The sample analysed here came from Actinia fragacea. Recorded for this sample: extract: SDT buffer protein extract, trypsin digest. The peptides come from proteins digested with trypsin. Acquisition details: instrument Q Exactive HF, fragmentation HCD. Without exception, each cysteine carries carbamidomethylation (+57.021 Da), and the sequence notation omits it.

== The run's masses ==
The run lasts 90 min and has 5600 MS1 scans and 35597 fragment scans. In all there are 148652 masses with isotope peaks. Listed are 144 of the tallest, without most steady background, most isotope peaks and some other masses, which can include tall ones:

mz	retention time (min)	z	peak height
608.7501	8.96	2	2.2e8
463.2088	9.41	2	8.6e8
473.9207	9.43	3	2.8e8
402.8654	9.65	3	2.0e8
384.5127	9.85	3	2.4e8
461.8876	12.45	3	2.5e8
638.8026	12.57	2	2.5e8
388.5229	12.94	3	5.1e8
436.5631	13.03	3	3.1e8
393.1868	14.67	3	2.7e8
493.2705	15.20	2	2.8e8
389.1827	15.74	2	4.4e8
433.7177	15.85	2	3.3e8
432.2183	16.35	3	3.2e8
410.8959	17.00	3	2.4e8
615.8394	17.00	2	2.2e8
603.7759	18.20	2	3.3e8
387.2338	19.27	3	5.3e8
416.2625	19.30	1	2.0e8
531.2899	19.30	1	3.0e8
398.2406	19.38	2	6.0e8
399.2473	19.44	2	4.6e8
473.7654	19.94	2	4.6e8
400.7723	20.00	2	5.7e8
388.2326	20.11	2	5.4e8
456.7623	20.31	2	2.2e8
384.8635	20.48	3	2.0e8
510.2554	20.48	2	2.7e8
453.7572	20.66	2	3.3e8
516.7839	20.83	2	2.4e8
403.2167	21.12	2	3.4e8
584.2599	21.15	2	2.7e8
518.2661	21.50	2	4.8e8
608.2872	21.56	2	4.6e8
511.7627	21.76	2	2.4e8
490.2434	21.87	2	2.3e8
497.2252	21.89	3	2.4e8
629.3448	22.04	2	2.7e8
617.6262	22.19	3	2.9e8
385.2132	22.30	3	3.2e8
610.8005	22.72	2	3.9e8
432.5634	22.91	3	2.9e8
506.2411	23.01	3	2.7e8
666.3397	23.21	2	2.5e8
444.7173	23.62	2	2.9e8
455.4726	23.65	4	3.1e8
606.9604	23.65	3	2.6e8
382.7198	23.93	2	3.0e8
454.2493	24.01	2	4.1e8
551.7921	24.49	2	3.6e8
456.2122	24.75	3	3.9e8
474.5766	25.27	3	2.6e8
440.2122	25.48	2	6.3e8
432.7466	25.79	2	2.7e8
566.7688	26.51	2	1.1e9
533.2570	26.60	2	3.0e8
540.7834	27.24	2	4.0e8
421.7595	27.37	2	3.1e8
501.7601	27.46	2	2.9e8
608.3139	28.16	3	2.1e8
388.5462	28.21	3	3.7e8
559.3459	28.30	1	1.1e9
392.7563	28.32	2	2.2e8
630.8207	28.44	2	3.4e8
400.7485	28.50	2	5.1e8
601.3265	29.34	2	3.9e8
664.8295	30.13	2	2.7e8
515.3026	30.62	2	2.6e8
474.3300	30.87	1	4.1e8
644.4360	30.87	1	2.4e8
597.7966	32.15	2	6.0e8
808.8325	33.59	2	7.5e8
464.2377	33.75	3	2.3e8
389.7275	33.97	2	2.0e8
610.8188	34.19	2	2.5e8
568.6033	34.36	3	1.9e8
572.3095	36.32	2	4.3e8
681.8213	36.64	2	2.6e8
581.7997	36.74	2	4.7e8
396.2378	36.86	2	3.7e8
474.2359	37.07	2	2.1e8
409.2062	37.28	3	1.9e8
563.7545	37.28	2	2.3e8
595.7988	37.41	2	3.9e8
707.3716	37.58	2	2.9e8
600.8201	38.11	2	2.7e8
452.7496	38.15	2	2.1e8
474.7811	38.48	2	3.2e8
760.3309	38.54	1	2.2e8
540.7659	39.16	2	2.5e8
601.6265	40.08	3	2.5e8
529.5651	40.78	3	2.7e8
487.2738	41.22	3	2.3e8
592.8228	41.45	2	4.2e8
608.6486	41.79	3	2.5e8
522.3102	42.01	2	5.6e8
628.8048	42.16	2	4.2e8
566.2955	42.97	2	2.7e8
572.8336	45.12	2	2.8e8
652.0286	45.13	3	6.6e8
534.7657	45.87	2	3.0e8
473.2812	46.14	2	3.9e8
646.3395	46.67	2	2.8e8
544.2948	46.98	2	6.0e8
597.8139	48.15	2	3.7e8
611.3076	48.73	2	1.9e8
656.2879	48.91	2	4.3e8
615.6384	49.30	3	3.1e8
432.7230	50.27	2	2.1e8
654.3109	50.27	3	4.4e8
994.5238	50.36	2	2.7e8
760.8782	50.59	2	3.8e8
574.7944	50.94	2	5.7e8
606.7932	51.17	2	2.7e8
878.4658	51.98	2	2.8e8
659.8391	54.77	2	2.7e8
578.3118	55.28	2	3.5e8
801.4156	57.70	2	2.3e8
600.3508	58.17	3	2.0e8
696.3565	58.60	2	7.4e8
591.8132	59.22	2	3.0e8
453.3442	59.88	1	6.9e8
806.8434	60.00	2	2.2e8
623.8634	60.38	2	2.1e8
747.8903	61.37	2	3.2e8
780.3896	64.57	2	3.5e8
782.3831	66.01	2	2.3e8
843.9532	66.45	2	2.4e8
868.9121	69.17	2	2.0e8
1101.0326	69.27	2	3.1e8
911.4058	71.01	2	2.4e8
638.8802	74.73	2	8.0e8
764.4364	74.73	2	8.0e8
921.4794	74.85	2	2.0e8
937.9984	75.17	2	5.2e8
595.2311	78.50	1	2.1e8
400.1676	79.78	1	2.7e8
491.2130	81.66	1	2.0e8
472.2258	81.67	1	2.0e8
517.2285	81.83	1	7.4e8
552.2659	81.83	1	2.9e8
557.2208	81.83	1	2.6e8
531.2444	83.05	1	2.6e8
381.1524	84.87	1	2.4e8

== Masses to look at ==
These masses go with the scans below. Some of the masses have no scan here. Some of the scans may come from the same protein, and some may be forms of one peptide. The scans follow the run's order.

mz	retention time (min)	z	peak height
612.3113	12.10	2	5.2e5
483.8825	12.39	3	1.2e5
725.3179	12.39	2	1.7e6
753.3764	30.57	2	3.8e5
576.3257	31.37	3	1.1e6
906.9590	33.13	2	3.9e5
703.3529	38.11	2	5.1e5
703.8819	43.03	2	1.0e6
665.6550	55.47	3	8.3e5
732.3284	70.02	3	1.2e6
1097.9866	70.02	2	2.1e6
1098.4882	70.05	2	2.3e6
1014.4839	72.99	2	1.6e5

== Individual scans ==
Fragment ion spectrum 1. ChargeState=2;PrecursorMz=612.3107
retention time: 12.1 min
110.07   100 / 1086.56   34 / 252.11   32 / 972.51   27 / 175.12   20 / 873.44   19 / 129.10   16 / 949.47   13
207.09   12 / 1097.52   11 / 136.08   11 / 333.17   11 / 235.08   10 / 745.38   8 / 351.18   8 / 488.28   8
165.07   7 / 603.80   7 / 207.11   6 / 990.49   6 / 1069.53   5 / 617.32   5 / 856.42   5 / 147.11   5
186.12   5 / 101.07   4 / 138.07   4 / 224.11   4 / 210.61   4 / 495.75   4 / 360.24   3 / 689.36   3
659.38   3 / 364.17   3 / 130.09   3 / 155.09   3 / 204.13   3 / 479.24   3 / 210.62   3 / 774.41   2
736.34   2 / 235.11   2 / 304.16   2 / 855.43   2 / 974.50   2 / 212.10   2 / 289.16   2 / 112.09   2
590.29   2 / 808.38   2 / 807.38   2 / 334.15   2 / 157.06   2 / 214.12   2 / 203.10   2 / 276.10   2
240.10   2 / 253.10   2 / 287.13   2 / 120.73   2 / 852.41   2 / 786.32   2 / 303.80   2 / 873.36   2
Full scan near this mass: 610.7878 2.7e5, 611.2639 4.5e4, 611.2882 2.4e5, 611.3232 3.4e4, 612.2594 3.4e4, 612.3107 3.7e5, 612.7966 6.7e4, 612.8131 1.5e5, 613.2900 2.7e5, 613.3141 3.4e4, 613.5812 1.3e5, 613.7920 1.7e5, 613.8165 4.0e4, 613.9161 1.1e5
Assignments:
175.12,y1 +R
304.16,y2 +E
488.28,y4 +AL
617.32,y5 +E
745.38,y6 +Q
873.44,y7 +Q
972.51,y8 +V
1086.56,y9 +N
252.11,b2 +HN
351.18,b3 +V
479.24,b4 +Q
736.34,b6 +QE
807.38,b7 +A
287.13,y2-NH3
855.43,y7-H2O
856.42,y7-NH3
1069.53,y9-NH3
235.08,b2-NH3
333.17,b3-H2O
334.15,b3-NH3
224.11,a2
603.80,precursor-NH3++
186.12,int(NV-CO)
214.12,int(NV)
101.07,immonium Q
110.07,immonium H
112.09,immonium R-NH3
808.38,b7 M+1
Rank 1: HNVQQEALER, probability 0.99
Source protein: Golgin subfamily A member 5-like (LOC116289515, A0A6P8H9U9, Actinia tenebrosa)

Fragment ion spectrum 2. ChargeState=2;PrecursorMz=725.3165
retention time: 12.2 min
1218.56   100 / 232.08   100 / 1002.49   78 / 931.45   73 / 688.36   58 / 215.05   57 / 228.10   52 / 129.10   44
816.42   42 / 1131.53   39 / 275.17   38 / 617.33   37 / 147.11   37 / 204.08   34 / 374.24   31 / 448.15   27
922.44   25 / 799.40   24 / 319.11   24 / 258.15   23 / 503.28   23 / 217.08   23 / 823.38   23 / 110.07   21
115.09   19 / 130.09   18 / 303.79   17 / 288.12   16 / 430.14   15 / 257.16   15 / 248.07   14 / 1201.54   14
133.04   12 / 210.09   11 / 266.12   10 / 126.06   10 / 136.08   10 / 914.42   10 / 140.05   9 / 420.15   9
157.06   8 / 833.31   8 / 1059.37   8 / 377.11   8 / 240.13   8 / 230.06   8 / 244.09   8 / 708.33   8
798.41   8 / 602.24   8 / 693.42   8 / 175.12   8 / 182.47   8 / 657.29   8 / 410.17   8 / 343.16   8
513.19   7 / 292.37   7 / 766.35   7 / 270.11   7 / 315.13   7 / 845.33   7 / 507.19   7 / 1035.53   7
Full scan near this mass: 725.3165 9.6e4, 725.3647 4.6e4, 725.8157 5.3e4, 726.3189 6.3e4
Assignments:
147.11,y1 +K
275.17,y2 +Q
374.24,y3 +V
503.28,y4 +E
617.33,y5 +N
688.36,y6 +A
816.42,y7 +Q
931.45,y8 +D
1002.49,y9 +A
1131.53,y10 +E
1218.56,y11 +S
232.08,b2 +AC
319.11,b3 +S
448.15,b4 +E
833.31,b8
129.10,y1-H2O
130.09,y1-NH3
257.16,y2-H2O
258.15,y2-NH3
798.41,y7-H2O
799.40,y7-NH3
914.42,y8-NH3
1201.54,y11-NH3
430.14,b4-H2O
1059.37,b10-NH3
204.08,a2
420.15,a4
217.08,int(SE)
230.06,int(CS-H2O)
244.09,int(DQ)
248.07,int(CS)
270.11,int(SEA-H2O)
288.12,int(SEA)
315.13,int(ADQ)
343.16,int(NEV)
377.11,int(CSE)
133.04,immonium C(cam)
Rank 1: ACSEADQANEVQK, probability 0.99
Source protein: Uncharacterized protein LOC116303283 isoform X1 (LOC116303283, A0A6P8IP50, Actinia tenebrosa)

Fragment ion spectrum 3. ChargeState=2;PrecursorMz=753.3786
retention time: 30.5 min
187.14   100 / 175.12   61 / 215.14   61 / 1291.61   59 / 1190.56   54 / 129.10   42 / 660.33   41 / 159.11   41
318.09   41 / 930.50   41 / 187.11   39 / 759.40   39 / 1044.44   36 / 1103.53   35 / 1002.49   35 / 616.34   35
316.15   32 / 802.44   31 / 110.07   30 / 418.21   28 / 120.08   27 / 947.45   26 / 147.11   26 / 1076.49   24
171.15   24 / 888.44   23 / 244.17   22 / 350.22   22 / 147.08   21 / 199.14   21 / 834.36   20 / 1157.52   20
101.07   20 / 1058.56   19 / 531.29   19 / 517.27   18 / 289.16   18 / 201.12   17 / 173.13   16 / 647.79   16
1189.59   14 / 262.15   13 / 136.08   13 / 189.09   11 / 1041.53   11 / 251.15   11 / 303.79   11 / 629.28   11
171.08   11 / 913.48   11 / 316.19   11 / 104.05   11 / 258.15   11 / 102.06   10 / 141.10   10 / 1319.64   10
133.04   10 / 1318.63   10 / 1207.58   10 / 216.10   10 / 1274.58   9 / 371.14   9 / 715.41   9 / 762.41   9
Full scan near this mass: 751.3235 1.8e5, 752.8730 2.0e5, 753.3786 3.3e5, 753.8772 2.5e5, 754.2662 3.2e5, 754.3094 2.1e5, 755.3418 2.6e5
Assignments:
175.12,y1 +R
289.16,y2 +N
418.21,y3 +E
531.29,y4 +L
660.33,y5 +E
759.40,y6 +V
888.44,y7 +E
1002.49,y8 +N
1103.53,y9 +T
1190.56,y10 +S
1291.61,y11 +T
215.14,b2 +TL
316.19,b3 +T
1274.58,y11-NH3
187.14,a2
102.06,immonium E
Rank 1: TLTSTNEVELENR, probability 0.99
Source protein: Golgin subfamily A member 5-like (LOC116289515, A0A6P8H9U9, Actinia tenebrosa)

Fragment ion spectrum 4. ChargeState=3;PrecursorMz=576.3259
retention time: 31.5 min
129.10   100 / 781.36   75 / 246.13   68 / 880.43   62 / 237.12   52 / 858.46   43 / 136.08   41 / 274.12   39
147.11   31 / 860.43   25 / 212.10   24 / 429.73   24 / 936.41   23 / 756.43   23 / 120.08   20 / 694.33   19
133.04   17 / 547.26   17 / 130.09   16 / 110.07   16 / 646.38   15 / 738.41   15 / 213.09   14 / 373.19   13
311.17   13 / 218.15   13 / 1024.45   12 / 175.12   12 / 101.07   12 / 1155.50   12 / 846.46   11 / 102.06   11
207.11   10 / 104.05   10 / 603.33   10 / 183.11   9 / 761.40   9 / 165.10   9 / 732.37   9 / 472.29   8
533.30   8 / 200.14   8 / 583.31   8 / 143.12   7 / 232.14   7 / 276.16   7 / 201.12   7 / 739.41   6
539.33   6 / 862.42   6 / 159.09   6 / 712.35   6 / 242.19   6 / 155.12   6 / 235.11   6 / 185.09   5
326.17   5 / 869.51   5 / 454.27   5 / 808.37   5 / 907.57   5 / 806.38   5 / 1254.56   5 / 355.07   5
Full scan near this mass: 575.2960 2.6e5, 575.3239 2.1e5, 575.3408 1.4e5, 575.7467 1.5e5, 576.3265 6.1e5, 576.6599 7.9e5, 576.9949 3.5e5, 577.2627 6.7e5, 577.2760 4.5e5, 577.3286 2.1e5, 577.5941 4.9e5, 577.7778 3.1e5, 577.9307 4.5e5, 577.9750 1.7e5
Assignments: none
Rank 1: no peptide assigned
Part of the spectrum fits: CLVSFSNNGR (2+, m/z 577.28): y1 175.12, y2 232.14, b2 274.12, b3 373.19, y5 547.26, b6 694.33, y7 781.36, y8 880.43

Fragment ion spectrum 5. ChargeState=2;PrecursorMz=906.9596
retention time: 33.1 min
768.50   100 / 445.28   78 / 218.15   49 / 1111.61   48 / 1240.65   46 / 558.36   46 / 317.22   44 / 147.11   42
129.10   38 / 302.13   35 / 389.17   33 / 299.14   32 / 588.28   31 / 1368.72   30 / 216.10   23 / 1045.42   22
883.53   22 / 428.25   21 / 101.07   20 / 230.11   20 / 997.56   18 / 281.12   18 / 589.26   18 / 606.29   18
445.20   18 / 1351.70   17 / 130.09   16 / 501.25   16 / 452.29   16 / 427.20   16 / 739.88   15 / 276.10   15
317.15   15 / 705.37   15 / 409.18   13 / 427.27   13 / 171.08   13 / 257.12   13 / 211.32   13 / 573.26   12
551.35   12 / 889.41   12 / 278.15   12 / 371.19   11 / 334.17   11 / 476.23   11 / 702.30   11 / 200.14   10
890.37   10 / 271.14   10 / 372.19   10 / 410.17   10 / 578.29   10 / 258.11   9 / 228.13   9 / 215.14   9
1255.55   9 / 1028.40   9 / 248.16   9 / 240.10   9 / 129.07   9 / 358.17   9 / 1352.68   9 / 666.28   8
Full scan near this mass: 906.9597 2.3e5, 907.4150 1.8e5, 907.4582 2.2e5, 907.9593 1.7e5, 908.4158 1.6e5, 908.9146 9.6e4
Assignments:
147.11,y1 +K
218.15,y2 +A
317.22,y3 +V
445.28,y4 +Q
558.36,y5 +I
768.50,y7 +PI
883.53,y8 +D
997.56,y9 +N
1111.61,y10 +N
1240.65,y11 +E
1368.72,y12 +Q
129.07,b2 +AG
216.10,b3 +S
317.15,b4 +T
445.20,b5 +Q
573.26,b6 +Q
702.30,b7 +E
1045.42,b10 +NND
1255.55,b12 +PI
129.10,y1-H2O
130.09,y1-NH3
200.14,y2-H2O
427.27,y4-H2O
428.25,y4-NH3
739.88,y13-H2O++
299.14,b4-H2O
427.20,b5-H2O
1028.40,b10-NH3
101.07,a2
228.13,int(QV)
230.11,int(TQ)
240.10,int(QE-H2O)
257.12,int(QQ)
258.11,int(QE)
358.17,int(TQQ)
452.29,int(PIIQ)
551.35,int(PIIQV)
Rank 1: AGSTQQENNDPIIQVAK, probability 0.99
Source protein: Nuclear pore glycoprotein p62-like isoform X1 (LOC116294809, A0A6P8I079, Actinia tenebrosa)

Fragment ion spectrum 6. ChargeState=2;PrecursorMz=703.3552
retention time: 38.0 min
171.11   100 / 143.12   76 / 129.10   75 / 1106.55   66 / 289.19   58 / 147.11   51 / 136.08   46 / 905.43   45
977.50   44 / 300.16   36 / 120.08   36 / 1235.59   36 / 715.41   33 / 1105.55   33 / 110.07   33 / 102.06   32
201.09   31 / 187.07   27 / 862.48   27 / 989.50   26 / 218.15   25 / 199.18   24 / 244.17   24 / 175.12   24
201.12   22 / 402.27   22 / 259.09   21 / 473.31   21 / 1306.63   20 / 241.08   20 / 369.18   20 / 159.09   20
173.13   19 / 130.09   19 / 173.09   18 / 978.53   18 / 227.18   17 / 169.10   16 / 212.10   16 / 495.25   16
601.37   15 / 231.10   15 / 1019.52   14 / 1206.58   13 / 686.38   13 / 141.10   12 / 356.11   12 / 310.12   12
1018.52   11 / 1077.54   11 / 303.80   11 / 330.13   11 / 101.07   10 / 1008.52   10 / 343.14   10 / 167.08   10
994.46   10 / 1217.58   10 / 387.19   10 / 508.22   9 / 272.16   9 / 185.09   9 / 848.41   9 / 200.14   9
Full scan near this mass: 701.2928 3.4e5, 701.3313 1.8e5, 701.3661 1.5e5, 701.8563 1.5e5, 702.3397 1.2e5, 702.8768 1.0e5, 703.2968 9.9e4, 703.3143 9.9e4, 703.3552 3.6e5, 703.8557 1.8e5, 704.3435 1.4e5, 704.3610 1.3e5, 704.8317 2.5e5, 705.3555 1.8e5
Assignments:
147.11,y1 +K
218.15,y2 +A
289.19,y3 +A
402.27,y4 +L
473.31,y5 +A
601.37,y6 +Q
715.41,y7 +N
862.48,y8 +F
977.50,y9 +D
1106.55,y10 +E
1235.59,y11 +E
1306.63,y12 +A
171.11,b2 +VA
300.16,b3 +E
129.10,y1-H2O
130.09,y1-NH3
200.14,y2-H2O
201.12,y2-NH3
1217.58,y11-H2O
143.12,a2
272.16,a3
173.09,int(AE-CO)
201.09,int(AE)
231.10,int(EE-CO)
241.08,int(EE-H2O)
259.09,int(EE)
330.13,int(AEE)
101.07,immonium Q
102.06,immonium E
120.08,immonium F
Rank 1: VAEEDFNQALAAK, probability 0.99
Source protein: Golgin subfamily A member 5-like (LOC116289515, A0A6P8H9U9, Actinia tenebrosa)

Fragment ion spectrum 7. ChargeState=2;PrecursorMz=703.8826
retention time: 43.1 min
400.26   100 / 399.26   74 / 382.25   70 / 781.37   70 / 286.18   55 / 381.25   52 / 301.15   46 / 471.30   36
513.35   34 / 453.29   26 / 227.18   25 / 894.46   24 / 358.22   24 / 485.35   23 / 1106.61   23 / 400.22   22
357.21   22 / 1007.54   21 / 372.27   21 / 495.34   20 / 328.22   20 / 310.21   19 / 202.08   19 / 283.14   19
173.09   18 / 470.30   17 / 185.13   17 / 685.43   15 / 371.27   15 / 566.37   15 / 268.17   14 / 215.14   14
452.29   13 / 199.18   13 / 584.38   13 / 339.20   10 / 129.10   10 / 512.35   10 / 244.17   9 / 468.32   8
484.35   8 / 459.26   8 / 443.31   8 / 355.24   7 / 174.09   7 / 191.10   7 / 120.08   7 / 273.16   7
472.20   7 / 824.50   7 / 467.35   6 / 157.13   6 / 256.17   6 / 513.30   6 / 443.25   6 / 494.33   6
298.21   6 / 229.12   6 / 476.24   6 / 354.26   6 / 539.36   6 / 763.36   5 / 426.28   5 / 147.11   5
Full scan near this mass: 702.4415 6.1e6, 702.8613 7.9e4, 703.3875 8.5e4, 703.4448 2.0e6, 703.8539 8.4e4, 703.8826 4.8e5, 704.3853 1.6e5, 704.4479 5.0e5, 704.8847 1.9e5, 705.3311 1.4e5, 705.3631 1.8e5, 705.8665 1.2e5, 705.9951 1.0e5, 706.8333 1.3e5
Assignments:
147.11,y1 +K
781.37,y7
894.46,y8 +I
1007.54,y9 +I
1106.61,y10 +V
202.08,b2 +NS
301.15,b3 +V
400.22,b4 +V
513.30,b5 +I
129.10,y1-H2O
763.36,y7-H2O
283.14,b3-H2O
174.09,a2
273.16,a3
268.17,int(SVV-H2O)
286.18,int(SVV)
399.26,int(SVVI)
472.20,int(PTGSE)
Rank 1: NSVVIIPTGSEYK, probability 0.99
Source protein: 3-hydroxyanthranilate 3,4-dioxygenase (LOC116305843, A0A6P8IX06, Actinia tenebrosa)

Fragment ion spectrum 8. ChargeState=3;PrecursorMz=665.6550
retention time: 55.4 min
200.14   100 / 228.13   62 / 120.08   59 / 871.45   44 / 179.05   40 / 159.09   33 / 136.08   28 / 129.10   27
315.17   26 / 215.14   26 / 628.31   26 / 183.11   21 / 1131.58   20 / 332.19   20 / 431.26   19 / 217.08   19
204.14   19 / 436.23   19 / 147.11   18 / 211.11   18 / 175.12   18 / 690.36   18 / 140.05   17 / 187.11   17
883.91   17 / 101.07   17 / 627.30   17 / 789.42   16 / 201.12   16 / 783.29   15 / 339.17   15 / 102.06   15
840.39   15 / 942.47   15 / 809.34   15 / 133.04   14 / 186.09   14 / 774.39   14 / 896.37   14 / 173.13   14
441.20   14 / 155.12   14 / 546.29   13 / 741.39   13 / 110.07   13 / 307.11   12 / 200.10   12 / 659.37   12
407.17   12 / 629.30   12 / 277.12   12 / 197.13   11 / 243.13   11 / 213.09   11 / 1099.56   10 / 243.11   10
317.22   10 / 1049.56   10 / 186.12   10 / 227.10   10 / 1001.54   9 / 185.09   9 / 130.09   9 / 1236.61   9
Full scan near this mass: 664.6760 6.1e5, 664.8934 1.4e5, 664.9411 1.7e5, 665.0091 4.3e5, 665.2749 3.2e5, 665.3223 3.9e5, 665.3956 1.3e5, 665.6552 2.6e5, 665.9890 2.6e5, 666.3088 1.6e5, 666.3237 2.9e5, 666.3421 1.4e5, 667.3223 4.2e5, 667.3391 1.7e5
Assignments:
147.11,y1 +K
204.14,y2 +G
332.19,y3 +Q
431.26,y4 +V
546.29,y5 +D
659.37,y6 +I
774.39,y7 +D
871.45,y8 +P
436.23,y8++
1099.56,y10 +DI
1236.61,y11 +H
840.39,y14++ +PWC
883.91,y15++ +S
627.30,y16+++ +L
228.13,b2 +NL
315.17,b3 +S
129.10,y1-H2O
130.09,y1-NH3
186.12,y2-H2O
187.11,y2-NH3
211.11,b2-NH3
200.14,a2
173.13,int(LS-CO)
183.11,int(LS-H2O)
185.09,int(SP)
186.09,int(QG)
201.12,int(LS)
213.09,int(PD)
441.20,int(DIPD)
809.34,int(PWCHDI)
101.07,immonium Q
110.07,immonium H
133.04,immonium C(cam)
159.09,immonium W
Rank 1: NLSPWCHDIPDIDVQGK at M+1, probability 0.99
Source protein: Vacuolar protein sorting-associated protein 13A-like (LOC116294988, A0A6P8HSY8, Actinia tenebrosa)

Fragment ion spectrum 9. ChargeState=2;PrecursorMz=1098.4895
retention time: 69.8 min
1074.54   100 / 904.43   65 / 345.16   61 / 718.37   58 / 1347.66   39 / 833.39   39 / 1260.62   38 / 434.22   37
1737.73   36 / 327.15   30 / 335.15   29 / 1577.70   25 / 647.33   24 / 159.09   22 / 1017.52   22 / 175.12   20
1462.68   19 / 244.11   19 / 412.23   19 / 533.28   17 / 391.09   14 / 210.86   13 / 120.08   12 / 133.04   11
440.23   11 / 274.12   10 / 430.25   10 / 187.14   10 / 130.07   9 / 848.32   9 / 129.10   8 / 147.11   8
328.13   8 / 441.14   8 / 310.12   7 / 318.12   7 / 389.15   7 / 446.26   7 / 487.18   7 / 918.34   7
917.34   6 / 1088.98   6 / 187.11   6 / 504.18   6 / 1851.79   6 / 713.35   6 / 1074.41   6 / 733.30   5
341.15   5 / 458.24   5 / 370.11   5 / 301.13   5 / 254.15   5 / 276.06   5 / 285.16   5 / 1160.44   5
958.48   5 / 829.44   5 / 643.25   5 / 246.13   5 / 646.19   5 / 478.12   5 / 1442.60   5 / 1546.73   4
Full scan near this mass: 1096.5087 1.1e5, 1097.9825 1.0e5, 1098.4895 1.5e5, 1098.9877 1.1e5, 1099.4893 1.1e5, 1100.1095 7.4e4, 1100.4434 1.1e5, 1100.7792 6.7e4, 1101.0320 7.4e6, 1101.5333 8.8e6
Assignments:
175.12,y1 +R
335.15,y2 +C
434.22,y3 +V
533.28,y4 +V
647.33,y5 +N
718.37,y6 +A
244.11,b2 +WG
345.16,b3 +T
318.12,y2-NH3
327.15,b3-H2O
1088.98,precursor-H2O++
285.16,int(ANV)
391.09,int(CDD)
133.04,immonium C(cam)
159.09,immonium W
Rank 1: WGTVCDDGWN(+0.98)ITAANVVCR at M+1, probability 0.85
Source protein: Deleted in malignant brain tumors 1 protein-like (LOC116292171, A0A6P8HHI3, Actinia tenebrosa)

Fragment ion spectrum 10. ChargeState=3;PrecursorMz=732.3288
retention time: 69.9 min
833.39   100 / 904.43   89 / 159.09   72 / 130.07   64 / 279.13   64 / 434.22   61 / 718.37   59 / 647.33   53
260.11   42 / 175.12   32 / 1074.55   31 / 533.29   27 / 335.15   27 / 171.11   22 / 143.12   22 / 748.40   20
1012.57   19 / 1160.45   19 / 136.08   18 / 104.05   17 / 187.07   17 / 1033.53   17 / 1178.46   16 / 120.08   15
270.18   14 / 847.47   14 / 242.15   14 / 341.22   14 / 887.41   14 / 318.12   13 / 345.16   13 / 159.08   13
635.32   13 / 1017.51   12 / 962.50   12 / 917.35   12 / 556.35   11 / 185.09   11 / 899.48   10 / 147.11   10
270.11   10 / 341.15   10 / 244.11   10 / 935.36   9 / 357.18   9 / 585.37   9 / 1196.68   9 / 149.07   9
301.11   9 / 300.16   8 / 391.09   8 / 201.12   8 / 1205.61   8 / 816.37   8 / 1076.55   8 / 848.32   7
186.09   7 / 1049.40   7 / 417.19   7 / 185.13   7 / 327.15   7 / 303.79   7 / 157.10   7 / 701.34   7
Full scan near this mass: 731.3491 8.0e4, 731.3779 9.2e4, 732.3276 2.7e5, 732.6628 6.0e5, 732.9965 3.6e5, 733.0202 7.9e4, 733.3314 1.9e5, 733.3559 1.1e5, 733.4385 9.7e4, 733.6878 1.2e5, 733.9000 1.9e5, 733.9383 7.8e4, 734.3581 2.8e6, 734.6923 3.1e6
Assignments:
175.12,y1 +R
335.15,y2 +C
434.22,y3 +V
533.29,y4 +V
647.33,y5 +N
718.37,y6 +A
244.11,b2 +WG
345.16,b3 +T
318.12,y2-NH3
417.19,y3-NH3
701.34,y6-NH3
327.15,b3-H2O
391.09,int(CDD)
159.09,immonium W
Rank 1: WGTVCDDGWN(+0.98)ITAANVVCR, probability 0.85; WGTVCDDGWNITAANVVCR at M+1, probability 0.05
The extra dalton could be deamidation or an isotope peak.
Source protein: Deleted in malignant brain tumors 1 protein-like (LOC116292171, A0A6P8HHI3, Actinia tenebrosa)

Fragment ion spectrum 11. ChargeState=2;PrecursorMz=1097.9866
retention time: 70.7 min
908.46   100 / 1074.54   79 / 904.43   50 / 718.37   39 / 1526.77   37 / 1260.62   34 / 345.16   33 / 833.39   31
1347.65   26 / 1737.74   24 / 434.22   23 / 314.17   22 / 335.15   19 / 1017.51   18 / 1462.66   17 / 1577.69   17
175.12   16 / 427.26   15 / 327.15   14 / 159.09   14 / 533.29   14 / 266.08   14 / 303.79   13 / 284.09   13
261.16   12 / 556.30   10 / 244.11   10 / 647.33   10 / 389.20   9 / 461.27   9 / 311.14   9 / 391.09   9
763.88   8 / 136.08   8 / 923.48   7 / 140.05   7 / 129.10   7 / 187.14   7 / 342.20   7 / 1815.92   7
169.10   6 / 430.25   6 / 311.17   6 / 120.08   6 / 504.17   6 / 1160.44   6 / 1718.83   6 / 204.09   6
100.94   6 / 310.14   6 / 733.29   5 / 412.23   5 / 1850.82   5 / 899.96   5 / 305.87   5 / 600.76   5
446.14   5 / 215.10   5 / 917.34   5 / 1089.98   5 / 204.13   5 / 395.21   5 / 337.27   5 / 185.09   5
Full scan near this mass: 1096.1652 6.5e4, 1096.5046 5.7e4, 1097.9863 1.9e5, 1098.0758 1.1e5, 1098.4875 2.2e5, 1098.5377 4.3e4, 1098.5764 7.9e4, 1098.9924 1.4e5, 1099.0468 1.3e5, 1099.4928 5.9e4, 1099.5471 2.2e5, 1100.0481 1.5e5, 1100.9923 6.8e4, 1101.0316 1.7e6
The same neutral mass as scan 10, at another charge. Shared peaks include that scan's b2, b3, y1, y2, y3, y4, y5 and y6.
Assignments:
175.12,y1 +R
335.15,y2 +C
434.22,y3 +V
533.29,y4 +V
647.33,y5 +N
718.37,y6 +A
1850.82,y16
244.11,b2 +WG
345.16,b3 +T
327.15,b3-H2O
391.09,int(CDD)
159.09,immonium W
Rank 1: WGTVCDDGWN(+0.98)ITAANVVCR, probability 0.90
Source protein: Deleted in malignant brain tumors 1 protein-like (LOC116292171, A0A6P8HHI3, Actinia tenebrosa)

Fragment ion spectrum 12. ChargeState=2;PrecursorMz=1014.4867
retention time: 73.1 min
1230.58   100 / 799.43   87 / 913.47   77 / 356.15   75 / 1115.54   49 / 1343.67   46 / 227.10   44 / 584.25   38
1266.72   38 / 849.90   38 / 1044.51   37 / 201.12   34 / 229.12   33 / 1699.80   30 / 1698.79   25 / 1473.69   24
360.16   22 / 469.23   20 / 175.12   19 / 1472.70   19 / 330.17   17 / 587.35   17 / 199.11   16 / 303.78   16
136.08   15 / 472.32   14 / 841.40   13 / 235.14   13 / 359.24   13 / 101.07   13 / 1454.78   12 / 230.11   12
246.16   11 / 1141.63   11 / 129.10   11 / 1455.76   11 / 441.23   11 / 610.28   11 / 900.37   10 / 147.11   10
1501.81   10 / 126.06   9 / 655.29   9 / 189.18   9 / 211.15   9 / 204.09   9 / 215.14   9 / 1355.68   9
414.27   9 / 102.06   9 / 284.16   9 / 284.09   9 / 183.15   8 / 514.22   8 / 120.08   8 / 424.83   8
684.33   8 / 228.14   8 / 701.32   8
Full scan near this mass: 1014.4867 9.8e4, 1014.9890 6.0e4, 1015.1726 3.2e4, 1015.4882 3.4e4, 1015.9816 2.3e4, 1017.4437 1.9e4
Assignments:
175.12,y1 +R
246.16,y2 +A
359.24,y3 +I
472.32,y4 +I
587.35,y5 +D
799.43,y7 +PD
913.47,y8 +N
1044.51,y9 +M
1115.54,y10 +A
1230.58,y11 +D
1343.67,y12 +I
1472.70,y13 +E
1698.79,y15 +PE
849.90,y15++
229.12,b2 +DL
330.17,b3 +T
841.40,y15-NH3++
201.12,a2
199.11,int(TP)
215.14,int(LT)
227.10,int(PE)
356.15,int(PEE)
441.23,int(LTPE)
469.23,int(PEEI)
584.25,int(PEEID)
655.29,int(PEEIDA)
102.06,immonium E
1699.80,y15 M+1
Rank 1: DLTPEEIDAMNPDDIIAR, probability 0.99
Source protein: Eukaryotic translation initiation factor 3 subunit A (LOC116287107, A0A6P8H2E0, Actinia tenebrosa)

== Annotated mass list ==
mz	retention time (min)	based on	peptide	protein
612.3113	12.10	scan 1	HNVQQEALER	Golgin subfamily A member 5-like (A0A6P8H9U9)
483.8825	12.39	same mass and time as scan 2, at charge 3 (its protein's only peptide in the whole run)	ACSEADQANEVQK	Uncharacterized protein LOC116303283 isoform X1 (A0A6P8IP50) (rests on one peptide)
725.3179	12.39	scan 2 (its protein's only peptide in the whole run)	ACSEADQANEVQK	Uncharacterized protein LOC116303283 isoform X1 (A0A6P8IP50) (rests on one peptide)
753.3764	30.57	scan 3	TLTSTNEVELENR	Golgin subfamily A member 5-like (A0A6P8H9U9)
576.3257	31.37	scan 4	unknown	-
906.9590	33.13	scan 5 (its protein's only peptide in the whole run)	AGSTQQENNDPIIQVAK	Nuclear pore glycoprotein p62-like isoform X1 (A0A6P8I079) (rests on one peptide)
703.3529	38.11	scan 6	VAEEDFNQALAAK	Golgin subfamily A member 5-like (A0A6P8H9U9)
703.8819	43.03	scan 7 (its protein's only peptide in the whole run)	NSVVIIPTGSEYK	3-hydroxyanthranilate 3,4-dioxygenase (A0A6P8IX06) (rests on one peptide)
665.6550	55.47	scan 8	NLSPWCHDIPDIDVQGK at M+1	Vacuolar protein sorting-associated protein 13A-like (A0A6P8HSY8)
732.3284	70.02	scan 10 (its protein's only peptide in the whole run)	WGTVCDDGWN(+0.98)ITAANVVCR	Deleted in malignant brain tumors 1 protein-like (A0A6P8HHI3) (rests on one peptide)
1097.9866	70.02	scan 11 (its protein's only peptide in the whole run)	WGTVCDDGWN(+0.98)ITAANVVCR	Deleted in malignant brain tumors 1 protein-like (A0A6P8HHI3) (rests on one peptide)
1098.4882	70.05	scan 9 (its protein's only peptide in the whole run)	WGTVCDDGWN(+0.98)ITAANVVCR at M+1	Deleted in malignant brain tumors 1 protein-like (A0A6P8HHI3) (rests on one peptide)
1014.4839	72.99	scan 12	DLTPEEIDAMNPDDIIAR	Eukaryotic translation initiation factor 3 subunit A (A0A6P8H2E0)

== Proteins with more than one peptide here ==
- Scans 1, 3 and 6: 3 peptides of Golgin subfamily A member 5-like (LOC116289515, A0A6P8H9U9, Actinia tenebrosa). These scans cover residues 262-274, 346-355 and 555-567 of its 715 residues.